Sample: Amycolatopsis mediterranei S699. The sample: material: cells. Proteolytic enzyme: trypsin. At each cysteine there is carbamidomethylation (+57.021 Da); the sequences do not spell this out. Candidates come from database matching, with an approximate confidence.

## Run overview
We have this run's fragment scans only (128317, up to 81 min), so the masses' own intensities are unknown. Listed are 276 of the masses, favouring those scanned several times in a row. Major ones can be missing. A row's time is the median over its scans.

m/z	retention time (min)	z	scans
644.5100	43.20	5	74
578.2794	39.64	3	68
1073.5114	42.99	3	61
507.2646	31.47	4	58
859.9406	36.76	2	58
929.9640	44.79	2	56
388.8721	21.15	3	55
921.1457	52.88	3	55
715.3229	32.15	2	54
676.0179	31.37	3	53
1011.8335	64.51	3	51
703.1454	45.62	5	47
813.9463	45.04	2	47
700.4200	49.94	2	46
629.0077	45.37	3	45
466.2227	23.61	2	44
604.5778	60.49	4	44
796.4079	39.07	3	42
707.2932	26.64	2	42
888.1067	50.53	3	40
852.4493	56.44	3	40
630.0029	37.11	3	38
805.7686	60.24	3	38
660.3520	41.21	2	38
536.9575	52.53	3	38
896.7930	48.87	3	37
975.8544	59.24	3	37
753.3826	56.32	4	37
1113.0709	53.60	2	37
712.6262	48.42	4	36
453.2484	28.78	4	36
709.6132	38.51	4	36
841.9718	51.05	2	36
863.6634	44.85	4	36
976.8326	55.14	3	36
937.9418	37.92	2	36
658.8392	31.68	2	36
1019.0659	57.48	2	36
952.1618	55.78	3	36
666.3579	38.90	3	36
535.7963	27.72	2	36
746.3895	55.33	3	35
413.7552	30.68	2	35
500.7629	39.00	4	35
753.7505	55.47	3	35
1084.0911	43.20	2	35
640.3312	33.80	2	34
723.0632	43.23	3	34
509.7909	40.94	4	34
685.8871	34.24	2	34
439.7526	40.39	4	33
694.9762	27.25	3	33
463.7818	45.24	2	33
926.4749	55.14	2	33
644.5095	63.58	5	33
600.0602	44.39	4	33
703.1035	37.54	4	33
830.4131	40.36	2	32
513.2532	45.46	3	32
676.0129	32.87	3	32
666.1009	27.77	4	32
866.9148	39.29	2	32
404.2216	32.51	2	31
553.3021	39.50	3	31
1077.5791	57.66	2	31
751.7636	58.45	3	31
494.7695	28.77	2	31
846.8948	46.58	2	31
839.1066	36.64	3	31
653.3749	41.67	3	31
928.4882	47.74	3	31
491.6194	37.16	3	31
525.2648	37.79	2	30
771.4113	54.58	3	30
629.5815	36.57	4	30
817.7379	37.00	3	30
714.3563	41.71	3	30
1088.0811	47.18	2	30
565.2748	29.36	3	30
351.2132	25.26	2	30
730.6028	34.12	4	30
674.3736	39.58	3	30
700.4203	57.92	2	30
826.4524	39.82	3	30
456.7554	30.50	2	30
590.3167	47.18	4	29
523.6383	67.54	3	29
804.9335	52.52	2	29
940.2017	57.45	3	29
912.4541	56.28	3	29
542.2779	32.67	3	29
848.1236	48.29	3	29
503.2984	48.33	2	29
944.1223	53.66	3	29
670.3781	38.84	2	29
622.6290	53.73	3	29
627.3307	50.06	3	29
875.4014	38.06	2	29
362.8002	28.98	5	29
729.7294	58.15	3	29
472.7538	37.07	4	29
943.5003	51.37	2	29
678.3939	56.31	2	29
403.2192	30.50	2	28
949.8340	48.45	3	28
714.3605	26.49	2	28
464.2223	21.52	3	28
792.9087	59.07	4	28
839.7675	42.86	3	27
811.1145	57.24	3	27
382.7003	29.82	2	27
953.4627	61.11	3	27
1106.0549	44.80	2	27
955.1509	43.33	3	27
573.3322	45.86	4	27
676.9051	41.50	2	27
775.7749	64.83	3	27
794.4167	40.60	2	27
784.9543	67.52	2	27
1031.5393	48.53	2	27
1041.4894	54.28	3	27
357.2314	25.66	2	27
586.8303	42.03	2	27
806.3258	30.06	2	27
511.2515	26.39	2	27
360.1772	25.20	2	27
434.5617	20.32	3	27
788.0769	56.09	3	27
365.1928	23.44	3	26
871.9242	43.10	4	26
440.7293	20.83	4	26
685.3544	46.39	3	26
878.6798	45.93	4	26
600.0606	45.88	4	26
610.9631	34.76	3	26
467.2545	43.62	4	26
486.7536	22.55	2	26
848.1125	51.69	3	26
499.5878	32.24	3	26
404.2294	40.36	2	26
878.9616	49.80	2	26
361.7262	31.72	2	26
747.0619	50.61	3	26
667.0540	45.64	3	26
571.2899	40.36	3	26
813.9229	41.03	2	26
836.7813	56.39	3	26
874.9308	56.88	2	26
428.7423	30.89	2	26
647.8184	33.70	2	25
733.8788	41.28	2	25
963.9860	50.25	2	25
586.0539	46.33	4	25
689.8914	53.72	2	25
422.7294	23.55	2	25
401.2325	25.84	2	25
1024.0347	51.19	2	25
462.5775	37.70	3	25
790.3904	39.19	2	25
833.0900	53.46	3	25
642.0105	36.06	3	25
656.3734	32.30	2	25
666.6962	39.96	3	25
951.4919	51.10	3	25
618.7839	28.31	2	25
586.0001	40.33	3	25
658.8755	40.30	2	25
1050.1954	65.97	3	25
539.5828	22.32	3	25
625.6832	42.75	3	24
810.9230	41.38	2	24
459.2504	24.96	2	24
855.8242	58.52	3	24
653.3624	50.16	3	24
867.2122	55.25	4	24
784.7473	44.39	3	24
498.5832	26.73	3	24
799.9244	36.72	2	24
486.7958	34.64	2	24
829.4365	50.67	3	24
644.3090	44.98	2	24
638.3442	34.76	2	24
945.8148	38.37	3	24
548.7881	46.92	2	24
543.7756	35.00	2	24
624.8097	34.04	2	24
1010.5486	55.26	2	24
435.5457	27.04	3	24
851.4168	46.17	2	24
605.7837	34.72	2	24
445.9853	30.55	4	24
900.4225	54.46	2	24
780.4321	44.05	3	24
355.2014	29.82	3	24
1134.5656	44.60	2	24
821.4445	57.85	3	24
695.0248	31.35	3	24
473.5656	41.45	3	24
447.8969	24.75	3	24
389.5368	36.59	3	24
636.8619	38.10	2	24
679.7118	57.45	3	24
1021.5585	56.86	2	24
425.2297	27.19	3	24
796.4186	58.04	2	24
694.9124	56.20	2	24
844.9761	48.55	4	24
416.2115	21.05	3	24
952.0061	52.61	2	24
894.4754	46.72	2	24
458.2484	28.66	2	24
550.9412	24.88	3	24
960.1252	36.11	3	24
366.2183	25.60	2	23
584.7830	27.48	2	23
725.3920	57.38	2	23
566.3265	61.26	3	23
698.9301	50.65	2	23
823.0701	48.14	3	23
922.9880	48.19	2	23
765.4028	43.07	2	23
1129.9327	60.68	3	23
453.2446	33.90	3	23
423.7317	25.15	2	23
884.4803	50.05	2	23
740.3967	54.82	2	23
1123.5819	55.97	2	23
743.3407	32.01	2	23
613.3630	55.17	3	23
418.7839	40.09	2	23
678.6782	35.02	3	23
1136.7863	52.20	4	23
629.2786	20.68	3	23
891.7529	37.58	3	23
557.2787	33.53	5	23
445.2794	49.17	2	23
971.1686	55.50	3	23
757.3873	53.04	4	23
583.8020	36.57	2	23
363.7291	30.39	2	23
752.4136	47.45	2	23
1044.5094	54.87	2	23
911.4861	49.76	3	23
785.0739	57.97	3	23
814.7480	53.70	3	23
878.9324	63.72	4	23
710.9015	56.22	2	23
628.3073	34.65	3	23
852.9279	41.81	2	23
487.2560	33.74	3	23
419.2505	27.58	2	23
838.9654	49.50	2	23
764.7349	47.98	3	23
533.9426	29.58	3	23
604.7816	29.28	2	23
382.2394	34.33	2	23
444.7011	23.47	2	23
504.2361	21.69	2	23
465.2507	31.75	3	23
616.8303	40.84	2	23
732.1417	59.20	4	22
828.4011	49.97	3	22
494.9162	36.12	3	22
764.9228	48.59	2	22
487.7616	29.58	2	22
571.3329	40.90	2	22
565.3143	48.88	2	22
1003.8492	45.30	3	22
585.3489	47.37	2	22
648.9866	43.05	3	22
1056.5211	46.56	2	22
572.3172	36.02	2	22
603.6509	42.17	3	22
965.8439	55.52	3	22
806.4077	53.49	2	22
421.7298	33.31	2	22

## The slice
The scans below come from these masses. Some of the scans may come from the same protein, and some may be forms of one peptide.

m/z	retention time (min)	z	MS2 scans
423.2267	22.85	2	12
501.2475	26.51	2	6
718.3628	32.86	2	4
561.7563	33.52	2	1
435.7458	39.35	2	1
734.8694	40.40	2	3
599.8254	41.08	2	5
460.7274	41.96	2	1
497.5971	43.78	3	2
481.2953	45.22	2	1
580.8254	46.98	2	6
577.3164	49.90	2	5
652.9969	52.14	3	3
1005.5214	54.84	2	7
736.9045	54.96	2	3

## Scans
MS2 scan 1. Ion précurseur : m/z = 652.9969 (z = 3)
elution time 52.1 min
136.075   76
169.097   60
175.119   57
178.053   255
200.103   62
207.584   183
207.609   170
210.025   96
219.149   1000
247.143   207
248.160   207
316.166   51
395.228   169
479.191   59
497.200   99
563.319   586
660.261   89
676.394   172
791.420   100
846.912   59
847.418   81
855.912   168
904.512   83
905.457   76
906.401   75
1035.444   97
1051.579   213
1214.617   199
Ion assignments:
y2 +TK 248.16
y3 +F 395.23
y5 +PA 563.32
y6 +L 676.39
y7 +D 791.42
y8 +L 904.51
y9 +F 1051.58
y14 2+ 855.91
y15 2+ +V 905.46
b2 +FV 247.14
b7 906.40
y14-H2O 2+ 846.91
y14-NH3 2+ 847.42
b8-H2O 1035.44
a2 219.15
internal PA 169.10
internal PAF 316.17
internal ETEH 497.20
imm(Y) 136.08
Shortlist:
  FVETEHYFLDLPAFTK: confident
Source protein: Methionine--tRNA ligase (metG, A0A9R0P668)

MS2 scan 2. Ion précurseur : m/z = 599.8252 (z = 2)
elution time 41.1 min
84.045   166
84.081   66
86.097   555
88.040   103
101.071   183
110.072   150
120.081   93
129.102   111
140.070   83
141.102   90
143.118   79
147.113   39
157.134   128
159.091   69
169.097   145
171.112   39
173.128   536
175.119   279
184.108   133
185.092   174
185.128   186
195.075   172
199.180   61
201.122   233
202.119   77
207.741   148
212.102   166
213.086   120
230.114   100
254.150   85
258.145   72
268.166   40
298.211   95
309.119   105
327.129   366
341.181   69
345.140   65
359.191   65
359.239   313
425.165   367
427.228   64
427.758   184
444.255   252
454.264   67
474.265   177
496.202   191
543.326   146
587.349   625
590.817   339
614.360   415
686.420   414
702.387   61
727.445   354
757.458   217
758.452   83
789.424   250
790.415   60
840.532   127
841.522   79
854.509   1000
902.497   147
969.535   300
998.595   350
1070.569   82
Ion assignments:
y1 +R 175.12
y3 +AL 359.24
y4 +D 474.27
y5 +L 587.35
y6 +V 686.42
y7 +A 757.46
y8 +P 854.51
y8 2+ 427.76
y9 +D 969.54
b2 +QT 230.11
b3 +D 345.14
b2-H2O 212.10
b2-NH3 213.09
b3-H2O 327.13
b4-NH3 425.17
b5-NH3 496.20
a1 101.07
a2 202.12
precursor-H2O 2+ 590.82
internal PA-CO 141.10
internal AV-CO 143.12
internal AL-CO 157.13
internal PA 169.10
internal AV 171.11
internal AL 185.13
internal PAV 268.17
imm(Q-NH3) 84.05
imm(L/I) 86.10
imm(D) 88.04
Shortlist:
  QTDPAVLDALR: confident
Source protein: Ribosomal RNA small subunit methyltransferase B (RAM_14055, A0A9R0NV98)

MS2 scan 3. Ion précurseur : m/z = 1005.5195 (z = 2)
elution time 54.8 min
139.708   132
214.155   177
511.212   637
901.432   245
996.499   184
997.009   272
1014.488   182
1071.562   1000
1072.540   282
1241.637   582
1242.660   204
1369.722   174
Ion assignments:
y7 901.43
y11 1241.64
b10 996.50
b5-NH3 511.21
a2 214.16
precursor-NH3 2+ 997.01
Shortlist:
  QIGNDLQGLGLSYDLFTR: fairly confident
Source protein: Methionine--tRNA ligase (metG, A0A9R0P668)

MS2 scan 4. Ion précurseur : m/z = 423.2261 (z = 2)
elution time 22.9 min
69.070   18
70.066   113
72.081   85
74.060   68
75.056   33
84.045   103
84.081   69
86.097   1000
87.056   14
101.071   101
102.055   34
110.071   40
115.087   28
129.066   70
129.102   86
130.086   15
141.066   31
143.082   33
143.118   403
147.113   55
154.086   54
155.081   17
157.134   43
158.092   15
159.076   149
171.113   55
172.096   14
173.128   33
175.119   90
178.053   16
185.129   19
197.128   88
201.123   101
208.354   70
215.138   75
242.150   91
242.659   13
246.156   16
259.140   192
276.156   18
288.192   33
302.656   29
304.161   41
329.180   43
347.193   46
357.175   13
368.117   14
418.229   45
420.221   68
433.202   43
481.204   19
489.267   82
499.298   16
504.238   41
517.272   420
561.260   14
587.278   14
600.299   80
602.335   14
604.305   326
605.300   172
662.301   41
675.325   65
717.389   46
Ion assignments:
y1 +R 175.12
y4 +STG 420.22
y5 +P 517.27
y5 2+ 259.14
y6 +S 604.31
y6 2+ 302.66
y7 +I 717.39
b2 +GA 129.07
b3 +I 242.15
b4 +S 329.18
y1-NH3 158.09
y6-NH3 587.28
a2 101.07
internal TG-H2O 141.07
internal AI-CO 157.13
internal TG 159.08
internal IS-CO 173.13
internal AI 185.13
internal IS 201.12
imm(P) 70.07
imm(T) 74.06
imm(L/I) 86.10
Shortlist:
  GAISPSTGR: confident
Source protein: Methionine--tRNA ligase (metG, A0A9R0P668)

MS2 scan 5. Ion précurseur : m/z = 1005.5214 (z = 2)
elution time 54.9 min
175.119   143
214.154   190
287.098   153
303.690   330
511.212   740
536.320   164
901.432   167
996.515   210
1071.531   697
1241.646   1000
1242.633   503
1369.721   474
The same precursor as scan 3 and at about the same time. Shared peaks include that scan's b10, y7 and y11.
Ion assignments:
y1 +R 175.12
y4 +LFT 536.32
y7 +SYD 901.43
y9 +GL 1071.53
y11 +GL 1241.65
y12 +Q 1369.72
b10 996.52
b5-NH3 511.21
a2 214.15
internal GND 287.10
Shortlist:
  QIGNDLQGLGLSYDLFTR: fairly confident
Source protein: Methionine--tRNA ligase (metG, A0A9R0P668)

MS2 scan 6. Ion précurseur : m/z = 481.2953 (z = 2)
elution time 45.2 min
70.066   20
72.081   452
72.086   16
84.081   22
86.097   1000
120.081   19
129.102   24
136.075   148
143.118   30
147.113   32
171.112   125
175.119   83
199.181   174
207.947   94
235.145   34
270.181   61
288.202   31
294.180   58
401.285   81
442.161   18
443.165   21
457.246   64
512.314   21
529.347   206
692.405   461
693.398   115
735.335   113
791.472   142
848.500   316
Ion assignments:
y1 +R 175.12
y2 +L 288.20
y3 +L 401.29
y4 +Q 529.35
y5 +Y 692.41
y6 +V 791.47
y7 +G 848.50
b2 +LG 171.11
b3 +V 270.18
y4-NH3 512.31
a2 143.12
imm(V) 72.08
imm(L/I) 86.10
imm(Y) 136.08
Shortlist:
  LGVYQLLR: confident
Source protein: Ribosomal RNA small subunit methyltransferase B (RAM_14055, A0A9R0NV98)

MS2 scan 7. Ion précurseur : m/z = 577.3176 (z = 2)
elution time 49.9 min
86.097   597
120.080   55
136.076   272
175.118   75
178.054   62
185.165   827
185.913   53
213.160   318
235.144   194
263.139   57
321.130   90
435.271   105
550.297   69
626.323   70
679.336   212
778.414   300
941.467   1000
Ion assignments:
y1 +R 175.12
y3 +FL 435.27
y4 +D 550.30
y5 +E 679.34
y6 +V 778.41
y7 +Y 941.47
b2 +VI 213.16
a2 185.17
internal YV-CO 235.14
internal YV 263.14
imm(L/I) 86.10
imm(F) 120.08
imm(Y) 136.08
Shortlist:
  VIYVEDFLR: confident
Source protein: Methionine--tRNA ligase (metG, A0A9R0P668)

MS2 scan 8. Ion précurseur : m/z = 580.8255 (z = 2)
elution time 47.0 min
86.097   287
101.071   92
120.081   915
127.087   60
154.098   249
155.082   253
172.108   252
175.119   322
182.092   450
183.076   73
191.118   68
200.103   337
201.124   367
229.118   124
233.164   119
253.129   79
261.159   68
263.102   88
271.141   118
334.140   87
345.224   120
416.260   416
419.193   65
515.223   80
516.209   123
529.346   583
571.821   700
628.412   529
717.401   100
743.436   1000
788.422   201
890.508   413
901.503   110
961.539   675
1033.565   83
Ion assignments:
y1 +R 175.12
y3 +AV 345.22
y4 +A 416.26
y5 +L 529.35
y6 +V 628.41
y7 +D 743.44
y8 +F 890.51
y9 +A 961.54
b2 +QA 200.10
b3 +A 271.14
b2-H2O 182.09
b2-NH3 183.08
b3-H2O 253.13
b5-H2O 515.22
b5-NH3 516.21
a1 101.07
a2 172.11
precursor-H2O 2+ 571.82
internal FD 263.10
internal AFD 334.14
imm(L/I) 86.10
imm(F) 120.08
Shortlist:
  QAAFDVLAAVR: confident
Source protein: Ribosomal RNA small subunit methyltransferase B (RAM_14055, A0A9R0NV98)

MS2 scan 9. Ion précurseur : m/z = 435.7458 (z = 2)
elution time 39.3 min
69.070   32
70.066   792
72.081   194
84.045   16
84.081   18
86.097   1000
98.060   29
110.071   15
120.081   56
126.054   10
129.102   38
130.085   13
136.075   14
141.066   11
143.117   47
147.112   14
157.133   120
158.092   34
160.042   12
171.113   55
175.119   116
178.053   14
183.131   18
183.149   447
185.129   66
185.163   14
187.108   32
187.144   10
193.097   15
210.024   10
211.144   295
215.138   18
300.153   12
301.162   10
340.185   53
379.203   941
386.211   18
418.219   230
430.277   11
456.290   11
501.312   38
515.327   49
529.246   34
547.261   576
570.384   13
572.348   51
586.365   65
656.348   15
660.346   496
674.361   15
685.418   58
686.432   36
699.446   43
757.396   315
Ion assignments:
y1 +R 175.12
y3 +GW 418.22
y4 +E 547.26
y5 +L 660.35
y6 +P 757.40
y6 2+ 379.20
b2 +IP 211.14
y1-NH3 158.09
y4-H2O 529.25
a2 183.15
internal LEG 300.15
internal PLE 340.19
imm(P) 70.07
imm(E-H2O) 84.05
imm(L/I) 86.10
Shortlist:
  IPLEGWR: confident
Source protein: Methionine--tRNA ligase (metG, A0A9R0P668)

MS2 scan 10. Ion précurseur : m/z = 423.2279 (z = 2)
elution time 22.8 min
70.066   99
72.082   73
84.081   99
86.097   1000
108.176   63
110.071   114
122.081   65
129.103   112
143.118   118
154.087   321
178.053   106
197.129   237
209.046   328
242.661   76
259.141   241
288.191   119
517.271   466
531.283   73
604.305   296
The same precursor as scan 4 and at about the same time. Shared peaks include that scan's y5, y5 2+ and y6.
Ion assignments:
y5 517.27
y5 2+ 259.14
y6 +S 604.31
imm(P) 70.07
imm(L/I) 86.10
Shortlist:
  GAISPSTGR: fairly confident
Source protein: Methionine--tRNA ligase (metG, A0A9R0P668)

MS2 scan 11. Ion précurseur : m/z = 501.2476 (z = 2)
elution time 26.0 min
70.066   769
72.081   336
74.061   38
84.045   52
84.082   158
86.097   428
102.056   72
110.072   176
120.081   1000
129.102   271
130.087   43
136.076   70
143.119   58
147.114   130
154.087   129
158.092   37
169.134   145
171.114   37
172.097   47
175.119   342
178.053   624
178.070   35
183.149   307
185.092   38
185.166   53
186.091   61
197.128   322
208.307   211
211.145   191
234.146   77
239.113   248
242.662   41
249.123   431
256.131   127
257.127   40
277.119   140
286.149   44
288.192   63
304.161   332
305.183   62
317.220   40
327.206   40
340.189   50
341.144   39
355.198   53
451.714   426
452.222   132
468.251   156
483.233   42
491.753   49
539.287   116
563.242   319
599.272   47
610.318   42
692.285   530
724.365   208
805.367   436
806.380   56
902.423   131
Ion assignments:
y1 +R 175.12
y2 +E 304.16
y5 +GSD 563.24
y6 +E 692.29
y7 +L 805.37
y8 +P 902.42
y8 2+ 451.71
b2 +VP 197.13
y1-NH3 158.09
y2-H2O 286.15
a2 169.13
internal PL-CO 183.15
internal PL 211.15
imm(P) 70.07
imm(V) 72.08
imm(E-H2O) 84.05
imm(L/I) 86.10
imm(E) 102.06
Shortlist:
  VPLEGSDER: confident
Source protein: Ribosomal RNA small subunit methyltransferase B (RAM_14055, A0A9R0NV98)

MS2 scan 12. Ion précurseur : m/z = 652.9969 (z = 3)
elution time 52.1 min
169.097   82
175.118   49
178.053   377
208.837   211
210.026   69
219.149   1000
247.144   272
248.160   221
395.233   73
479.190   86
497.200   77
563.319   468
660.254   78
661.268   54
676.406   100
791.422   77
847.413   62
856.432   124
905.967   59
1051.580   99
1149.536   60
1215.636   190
Same precursor as scan 1 and at about the same time. Shared peaks include scan 1's b2, y2, y3, y5, y6, y7 and y9.
Ion assignments:
y2 +TK 248.16
y3 +F 395.23
y5 +PA 563.32
y6 +L 676.41
y7 +D 791.42
y9 +FL 1051.58
b2 +FV 247.14
y14-NH3 2+ 847.41
a2 219.15
internal PA 169.10
internal ETEH 497.20
Shortlist:
  FVETEHYFLDLPAFTK: fairly confident
Source protein: Methionine--tRNA ligase (metG, A0A9R0P668)

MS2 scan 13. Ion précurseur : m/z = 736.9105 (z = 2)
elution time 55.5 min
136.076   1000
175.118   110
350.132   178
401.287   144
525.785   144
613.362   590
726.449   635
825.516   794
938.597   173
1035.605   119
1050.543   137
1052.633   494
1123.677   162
Ion assignments:
y1 +R 175.12
y3 +LL 401.29
y5 +PD 613.36
y6 +L 726.45
y7 +V 825.52
y8 +L 938.60
y9 +N 1052.63
y10 +A 1123.68
b3 +DAY 350.13
y9-NH3 1035.61
imm(Y) 136.08
Shortlist:
  DAYANLVLPDLLR: confident
Source protein: Ribosomal RNA small subunit methyltransferase B (RAM_14055, A0A9R0NV98)

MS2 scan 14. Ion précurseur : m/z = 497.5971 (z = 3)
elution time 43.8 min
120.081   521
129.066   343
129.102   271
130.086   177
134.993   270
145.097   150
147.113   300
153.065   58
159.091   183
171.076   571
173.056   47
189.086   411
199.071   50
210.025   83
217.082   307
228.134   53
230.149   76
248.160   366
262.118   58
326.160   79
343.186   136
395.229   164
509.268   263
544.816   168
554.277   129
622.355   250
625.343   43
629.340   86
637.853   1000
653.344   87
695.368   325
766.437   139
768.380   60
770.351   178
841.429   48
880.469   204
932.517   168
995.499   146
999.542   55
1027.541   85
Ion assignments:
y1 +K 147.11
y2 +T 248.16
y3 +F 395.23
y4 +N 509.27
y5 +L 622.36
y8 +PNV 932.52
y9 2+ +R 544.82
y10 2+ +W 637.85
y11 2+ +D 695.37
b2 +TD 217.08
b6 770.35
y1-H2O 129.10
y1-NH3 130.09
y2-H2O 230.15
y10-NH3 2+ 629.34
b2-H2O 199.07
a2 189.09
internal LN 228.13
internal NF 262.12
internal WR 343.19
imm(F) 120.08
imm(W) 159.09
Shortlist:
  TDWRPNVLNFTK: confident
Source protein: Methionine--tRNA ligase (metG, A0A9R0P668)

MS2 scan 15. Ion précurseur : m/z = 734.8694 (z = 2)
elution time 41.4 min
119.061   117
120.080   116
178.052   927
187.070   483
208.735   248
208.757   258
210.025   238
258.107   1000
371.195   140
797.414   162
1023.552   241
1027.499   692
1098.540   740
Ion assignments:
y7 797.41
y9 +TE 1027.50
y10 +A 1098.54
b2 +DA 187.07
b3 +A 258.11
b4 +L 371.20
Shortlist:
  DAALATELTYGTSR: fairly confident
Source protein: Ribosomal RNA small subunit methyltransferase B (RAM_14055, A0A9R0NV98)

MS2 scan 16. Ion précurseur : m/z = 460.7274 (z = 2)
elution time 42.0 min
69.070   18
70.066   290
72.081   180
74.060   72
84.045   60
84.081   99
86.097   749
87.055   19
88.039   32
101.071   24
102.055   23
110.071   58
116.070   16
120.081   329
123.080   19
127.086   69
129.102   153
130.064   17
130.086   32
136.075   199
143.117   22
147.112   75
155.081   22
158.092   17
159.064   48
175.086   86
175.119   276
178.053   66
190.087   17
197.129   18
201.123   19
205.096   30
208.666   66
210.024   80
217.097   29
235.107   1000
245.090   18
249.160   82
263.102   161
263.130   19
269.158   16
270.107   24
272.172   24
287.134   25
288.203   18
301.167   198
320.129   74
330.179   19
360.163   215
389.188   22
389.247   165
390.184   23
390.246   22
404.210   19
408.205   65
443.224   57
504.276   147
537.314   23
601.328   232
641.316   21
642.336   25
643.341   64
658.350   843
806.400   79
Ion assignments:
y1 +R 175.12
y2 +L 288.20
y3 +T 389.25
y4 +D 504.28
y5 +P 601.33
y5 2+ 301.17
y6 +G 658.35
b2 +DF 263.10
b3 +G 320.13
y1-NH3 158.09
y6-NH3 641.32
b2-H2O 245.09
a1 88.04
a2 235.11
internal GP-CO 127.09
internal GP 155.08
internal FG 205.10
internal GPD 270.11
imm(P) 70.07
imm(T) 74.06
imm(L/I) 86.10
imm(F) 120.08
Shortlist:
  DFGPDTLR: confident
Source protein: Methionine--tRNA ligase (metG, A0A9R0P668)

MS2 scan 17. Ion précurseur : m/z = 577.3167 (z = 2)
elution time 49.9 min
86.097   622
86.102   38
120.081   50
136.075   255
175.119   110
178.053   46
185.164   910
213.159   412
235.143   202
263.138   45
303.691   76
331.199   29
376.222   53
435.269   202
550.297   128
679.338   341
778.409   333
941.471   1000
The same precursor as scan 7 and at about the same time. Recurring here: scan 7's b2, y1, y3, y4, y5, y6 and y7.
Ion assignments:
y1 +R 175.12
y3 +FL 435.27
y4 +D 550.30
y5 +E 679.34
y6 +V 778.41
y7 +Y 941.47
b2 +VI 213.16
b3 +Y 376.22
a2 185.16
internal YV-CO 235.14
internal YV 263.14
imm(L/I) 86.10
imm(F) 120.08
imm(Y) 136.08
Shortlist:
  VIYVEDFLR: confident
Source protein: Methionine--tRNA ligase (metG, A0A9R0P668)

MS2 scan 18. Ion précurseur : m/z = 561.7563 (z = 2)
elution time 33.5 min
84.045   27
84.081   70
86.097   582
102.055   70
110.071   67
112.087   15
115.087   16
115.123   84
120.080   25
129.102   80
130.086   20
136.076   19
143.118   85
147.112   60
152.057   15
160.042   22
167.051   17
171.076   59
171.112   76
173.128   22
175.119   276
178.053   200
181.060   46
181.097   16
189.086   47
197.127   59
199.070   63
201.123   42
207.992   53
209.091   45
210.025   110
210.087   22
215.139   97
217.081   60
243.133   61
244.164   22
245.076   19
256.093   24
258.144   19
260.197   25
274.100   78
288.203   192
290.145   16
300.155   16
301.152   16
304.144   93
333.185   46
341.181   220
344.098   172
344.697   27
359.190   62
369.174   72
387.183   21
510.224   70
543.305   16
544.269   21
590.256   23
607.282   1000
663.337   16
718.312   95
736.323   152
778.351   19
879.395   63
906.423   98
Ion assignments:
y1 +R 175.12
y2 +D 290.15
y4 +GY 510.22
y5 +P 607.28
y5 2+ 304.14
y6 +E 736.32
y8 +GL 906.42
b2 +ES 217.08
b3 +G 274.10
b4 +L 387.18
y5-NH3 590.26
y6-H2O 718.31
b2-H2O 199.07
b3-H2O 256.09
b4-H2O 369.17
a1 102.06
a2 189.09
a4 359.19
internal GL-CO 143.12
internal GL 171.11
internal LE-CO 215.14
internal LE 243.13
internal SGL 258.14
internal GLE 300.16
imm(E-H2O) 84.05
imm(L/I) 86.10
imm(R-NH3) 112.09
imm(Y) 136.08
Shortlist:
  ESGLEPGYDR: confident
Source protein: Ribosomal RNA small subunit methyltransferase B (RAM_14055, A0A9R0NV98)

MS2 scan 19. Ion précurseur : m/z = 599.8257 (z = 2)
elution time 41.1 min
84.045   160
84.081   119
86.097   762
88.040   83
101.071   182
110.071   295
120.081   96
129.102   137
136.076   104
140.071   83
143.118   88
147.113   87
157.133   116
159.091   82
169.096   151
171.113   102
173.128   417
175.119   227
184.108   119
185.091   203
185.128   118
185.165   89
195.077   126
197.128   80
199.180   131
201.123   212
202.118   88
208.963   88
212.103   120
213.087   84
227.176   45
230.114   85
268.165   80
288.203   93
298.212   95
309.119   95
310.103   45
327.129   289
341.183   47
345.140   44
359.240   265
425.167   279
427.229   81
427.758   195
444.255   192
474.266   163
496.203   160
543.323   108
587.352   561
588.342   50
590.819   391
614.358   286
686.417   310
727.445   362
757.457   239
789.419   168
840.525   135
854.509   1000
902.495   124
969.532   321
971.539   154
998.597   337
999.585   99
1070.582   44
Same precursor as scan 2 and at about the same time. The peaks in common include that scan's y3, y4, y5, y6, y7, y8, y8 2+ and y9.
Ion assignments:
y1 +R 175.12
y2 +L 288.20
y3 +A 359.24
y4 +D 474.27
y5 +L 587.35
y6 +V 686.42
y7 +A 757.46
y8 +P 854.51
y8 2+ 427.76
y9 +D 969.53
y10 +T 1070.58
b2 +QT 230.11
b3 +D 345.14
b2-H2O 212.10
b2-NH3 213.09
b3-H2O 327.13
b4-NH3 425.17
b5-NH3 496.20
a1 101.07
a2 202.12
precursor-H2O 2+ 590.82
internal AV-CO 143.12
internal AL-CO 157.13
internal PA 169.10
internal AV 171.11
internal AL 185.13
internal PAV 268.17
imm(Q-NH3) 84.05
imm(L/I) 86.10
imm(D) 88.04
Shortlist:
  QTDPAVLDALR: confident
Source protein: Ribosomal RNA small subunit methyltransferase B (RAM_14055, A0A9R0NV98)

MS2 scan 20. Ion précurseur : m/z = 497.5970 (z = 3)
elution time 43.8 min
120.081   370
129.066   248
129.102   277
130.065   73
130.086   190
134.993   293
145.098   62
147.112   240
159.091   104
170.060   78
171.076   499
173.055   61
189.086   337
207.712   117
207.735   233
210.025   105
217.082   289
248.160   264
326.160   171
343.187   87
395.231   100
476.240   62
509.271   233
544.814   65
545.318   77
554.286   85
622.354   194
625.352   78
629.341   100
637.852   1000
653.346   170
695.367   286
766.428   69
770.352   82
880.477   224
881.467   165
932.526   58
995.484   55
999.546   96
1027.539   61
The same precursor as scan 14 and at about the same time. The peaks in common include that scan's y2, y3, y4, y5, y8, y9 2+, y10 2+ and y11 2+.
Ion assignments:
y1 +K 147.11
y2 +T 248.16
y3 +F 395.23
y4 +N 509.27
y5 +L 622.35
y8 +PNV 932.53
y9 2+ +R 544.81
y10 2+ +W 637.85
y11 2+ +D 695.37
b2 +TD 217.08
b6 770.35
y1-H2O 129.10
y1-NH3 130.09
y10-NH3 2+ 629.34
a2 189.09
internal WR 343.19
internal WRPN 554.29
imm(F) 120.08
imm(W) 159.09
y9 2+ 13C 545.32
Shortlist:
  TDWRPNVLNFTK: confident
Source protein: Methionine--tRNA ligase (metG, A0A9R0P668)

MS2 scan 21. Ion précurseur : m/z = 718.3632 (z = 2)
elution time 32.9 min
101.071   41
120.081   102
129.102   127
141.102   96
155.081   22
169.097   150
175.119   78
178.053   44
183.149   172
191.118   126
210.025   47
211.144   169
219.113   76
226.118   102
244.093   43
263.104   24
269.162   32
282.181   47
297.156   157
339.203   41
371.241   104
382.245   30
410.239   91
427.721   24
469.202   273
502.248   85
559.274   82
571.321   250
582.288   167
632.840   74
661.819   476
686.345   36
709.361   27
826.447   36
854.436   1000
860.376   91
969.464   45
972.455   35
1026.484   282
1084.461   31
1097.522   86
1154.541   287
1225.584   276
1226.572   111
Ion assignments:
y1 +R 175.12
y3 +PV 371.24
y5 +AE 571.32
y6 +D 686.35
y8 +PA 854.44
y8 2+ 427.72
y9 +D 969.46
y10 +G 1026.48
y11 +A 1097.52
y12 +G 1154.54
y13 +A 1225.58
y14 2+ +P 661.82
b2 +LP 211.14
b3 +A 282.18
b4 +G 339.20
b5 +A 410.24
b7 +GD 582.29
a2 183.15
a5 382.25
precursor-H2O 2+ 709.36
internal PA-CO 141.10
internal PA 169.10
internal PAG 226.12
internal AGD 244.09
internal PAGA 297.16
internal PAGAGD 469.20
Shortlist:
  LPAGAGDPADAEPVR: confident
Source protein: Ribosomal RNA small subunit methyltransferase B (RAM_14055, A0A9R0NV98)

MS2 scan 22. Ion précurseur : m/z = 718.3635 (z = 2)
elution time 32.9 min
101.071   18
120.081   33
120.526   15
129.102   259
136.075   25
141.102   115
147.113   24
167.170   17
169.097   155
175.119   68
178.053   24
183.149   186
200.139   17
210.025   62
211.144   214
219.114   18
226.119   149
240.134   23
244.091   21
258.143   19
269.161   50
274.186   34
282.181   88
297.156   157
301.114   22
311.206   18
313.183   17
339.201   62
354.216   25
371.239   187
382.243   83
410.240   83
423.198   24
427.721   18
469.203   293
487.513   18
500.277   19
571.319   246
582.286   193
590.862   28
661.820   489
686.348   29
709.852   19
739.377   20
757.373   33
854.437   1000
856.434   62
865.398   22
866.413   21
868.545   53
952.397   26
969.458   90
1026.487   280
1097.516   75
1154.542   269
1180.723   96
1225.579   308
Same precursor as scan 21 and at about the same time. Recurring here: that scan's y8, y8 2+, y9, y10, y11, y12, y13 and y14 2+.
Ion assignments:
y1 +R 175.12
y2 +V 274.19
y3 +P 371.24
y4 +E 500.28
y5 +A 571.32
y6 +D 686.35
y7 +A 757.37
y8 +P 854.44
y8 2+ 427.72
y9 +D 969.46
y10 +G 1026.49
y11 +A 1097.52
y12 +G 1154.54
y13 +A 1225.58
y14 2+ +P 661.82
b2 +LP 211.14
b3 +A 282.18
b4 +G 339.20
b5 +A 410.24
b7 +GD 582.29
b10 +PAD 865.40
y3-NH3 354.22
y7-H2O 739.38
a2 183.15
a4 311.21
a5 382.24
precursor-NH3 2+ 709.85
internal PA-CO 141.10
internal PA 169.10
internal PAG 226.12
internal AGD 244.09
internal PAGA 297.16
internal GAGD 301.11
internal PAGAGD 469.20
Shortlist:
  LPAGAGDPADAEPVR: confident
Source protein: Ribosomal RNA small subunit methyltransferase B (RAM_14055, A0A9R0NV98)

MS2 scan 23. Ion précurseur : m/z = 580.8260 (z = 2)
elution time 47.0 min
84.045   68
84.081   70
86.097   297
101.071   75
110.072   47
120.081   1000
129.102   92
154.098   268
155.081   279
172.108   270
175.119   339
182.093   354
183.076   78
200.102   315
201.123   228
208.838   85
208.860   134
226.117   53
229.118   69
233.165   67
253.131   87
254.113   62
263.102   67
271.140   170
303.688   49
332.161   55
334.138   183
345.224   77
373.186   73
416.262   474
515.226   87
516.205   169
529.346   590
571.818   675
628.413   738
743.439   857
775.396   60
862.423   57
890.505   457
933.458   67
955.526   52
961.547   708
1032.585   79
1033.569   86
The same precursor as scan 8 and at about the same time. The peaks in common include that scan's y1, y3, y4, y5, y6, y7, y8 and y9.
Ion assignments:
y1 +R 175.12
y3 +AV 345.22
y4 +A 416.26
y5 +L 529.35
y6 +V 628.41
y7 +D 743.44
y8 +F 890.51
y9 +A 961.55
y10 +A 1032.59
b2 +QA 200.10
b3 +A 271.14
b2-H2O 182.09
b2-NH3 183.08
b3-H2O 253.13
b3-NH3 254.11
b5-H2O 515.23
b5-NH3 516.21
a1 101.07
a2 172.11
precursor-H2O 2+ 571.82
internal FD 263.10
internal AFD 334.14
imm(Q-NH3) 84.05
imm(L/I) 86.10
imm(F) 120.08
Shortlist:
  QAAFDVLAAVR: confident
Source protein: Ribosomal RNA small subunit methyltransferase B (RAM_14055, A0A9R0NV98)

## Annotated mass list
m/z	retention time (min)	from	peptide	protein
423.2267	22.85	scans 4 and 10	GAISPSTGR	metG
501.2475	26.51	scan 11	VPLEGSDER	Ribosomal RNA small subunit methyltransferase B (A0A9R0NV98)
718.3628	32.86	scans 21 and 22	LPAGAGDPADAEPVR	Ribosomal RNA small subunit methyltransferase B (A0A9R0NV98)
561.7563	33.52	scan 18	ESGLEPGYDR	Ribosomal RNA small subunit methyltransferase B (A0A9R0NV98)
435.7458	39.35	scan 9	IPLEGWR	metG
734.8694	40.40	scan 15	DAALATELTYGTSR	Ribosomal RNA small subunit methyltransferase B (A0A9R0NV98)
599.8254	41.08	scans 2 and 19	QTDPAVLDALR	Ribosomal RNA small subunit methyltransferase B (A0A9R0NV98)
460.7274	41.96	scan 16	DFGPDTLR	metG
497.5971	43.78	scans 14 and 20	TDWRPNVLNFTK	metG
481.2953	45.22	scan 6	LGVYQLLR	Ribosomal RNA small subunit methyltransferase B (A0A9R0NV98)
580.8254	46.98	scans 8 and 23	QAAFDVLAAVR	Ribosomal RNA small subunit methyltransferase B (A0A9R0NV98)
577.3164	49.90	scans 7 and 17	VIYVEDFLR	metG
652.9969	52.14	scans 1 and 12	FVETEHYFLDLPAFTK	metG
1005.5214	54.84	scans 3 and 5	QIGNDLQGLGLSYDLFTR	metG
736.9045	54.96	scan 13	DAYANLVLPDLLR	Ribosomal RNA small subunit methyltransferase B (A0A9R0NV98)

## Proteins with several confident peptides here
- Scans 1, 3, 4, 5, 7, 9, 10, 12, 14, 16, 17 and 20: 7 peptides of Methionine--tRNA ligase (metG, A0A9R0P668). These scans cover residues 78-95, 125-133, 183-198, 208-219, 240-246 and 356-372 of its 598 residues.
- Scans 2, 6, 8, 11, 13, 15, 18, 19, 21, 22 and 23: 8 peptides of Ribosomal RNA small subunit methyltransferase B (RAM_14055, A0A9R0NV98). These scans cover residues 35-45, 48-60, 68-81, 100-118, 247-261, 282-290 and 347-356 of its 474 residues.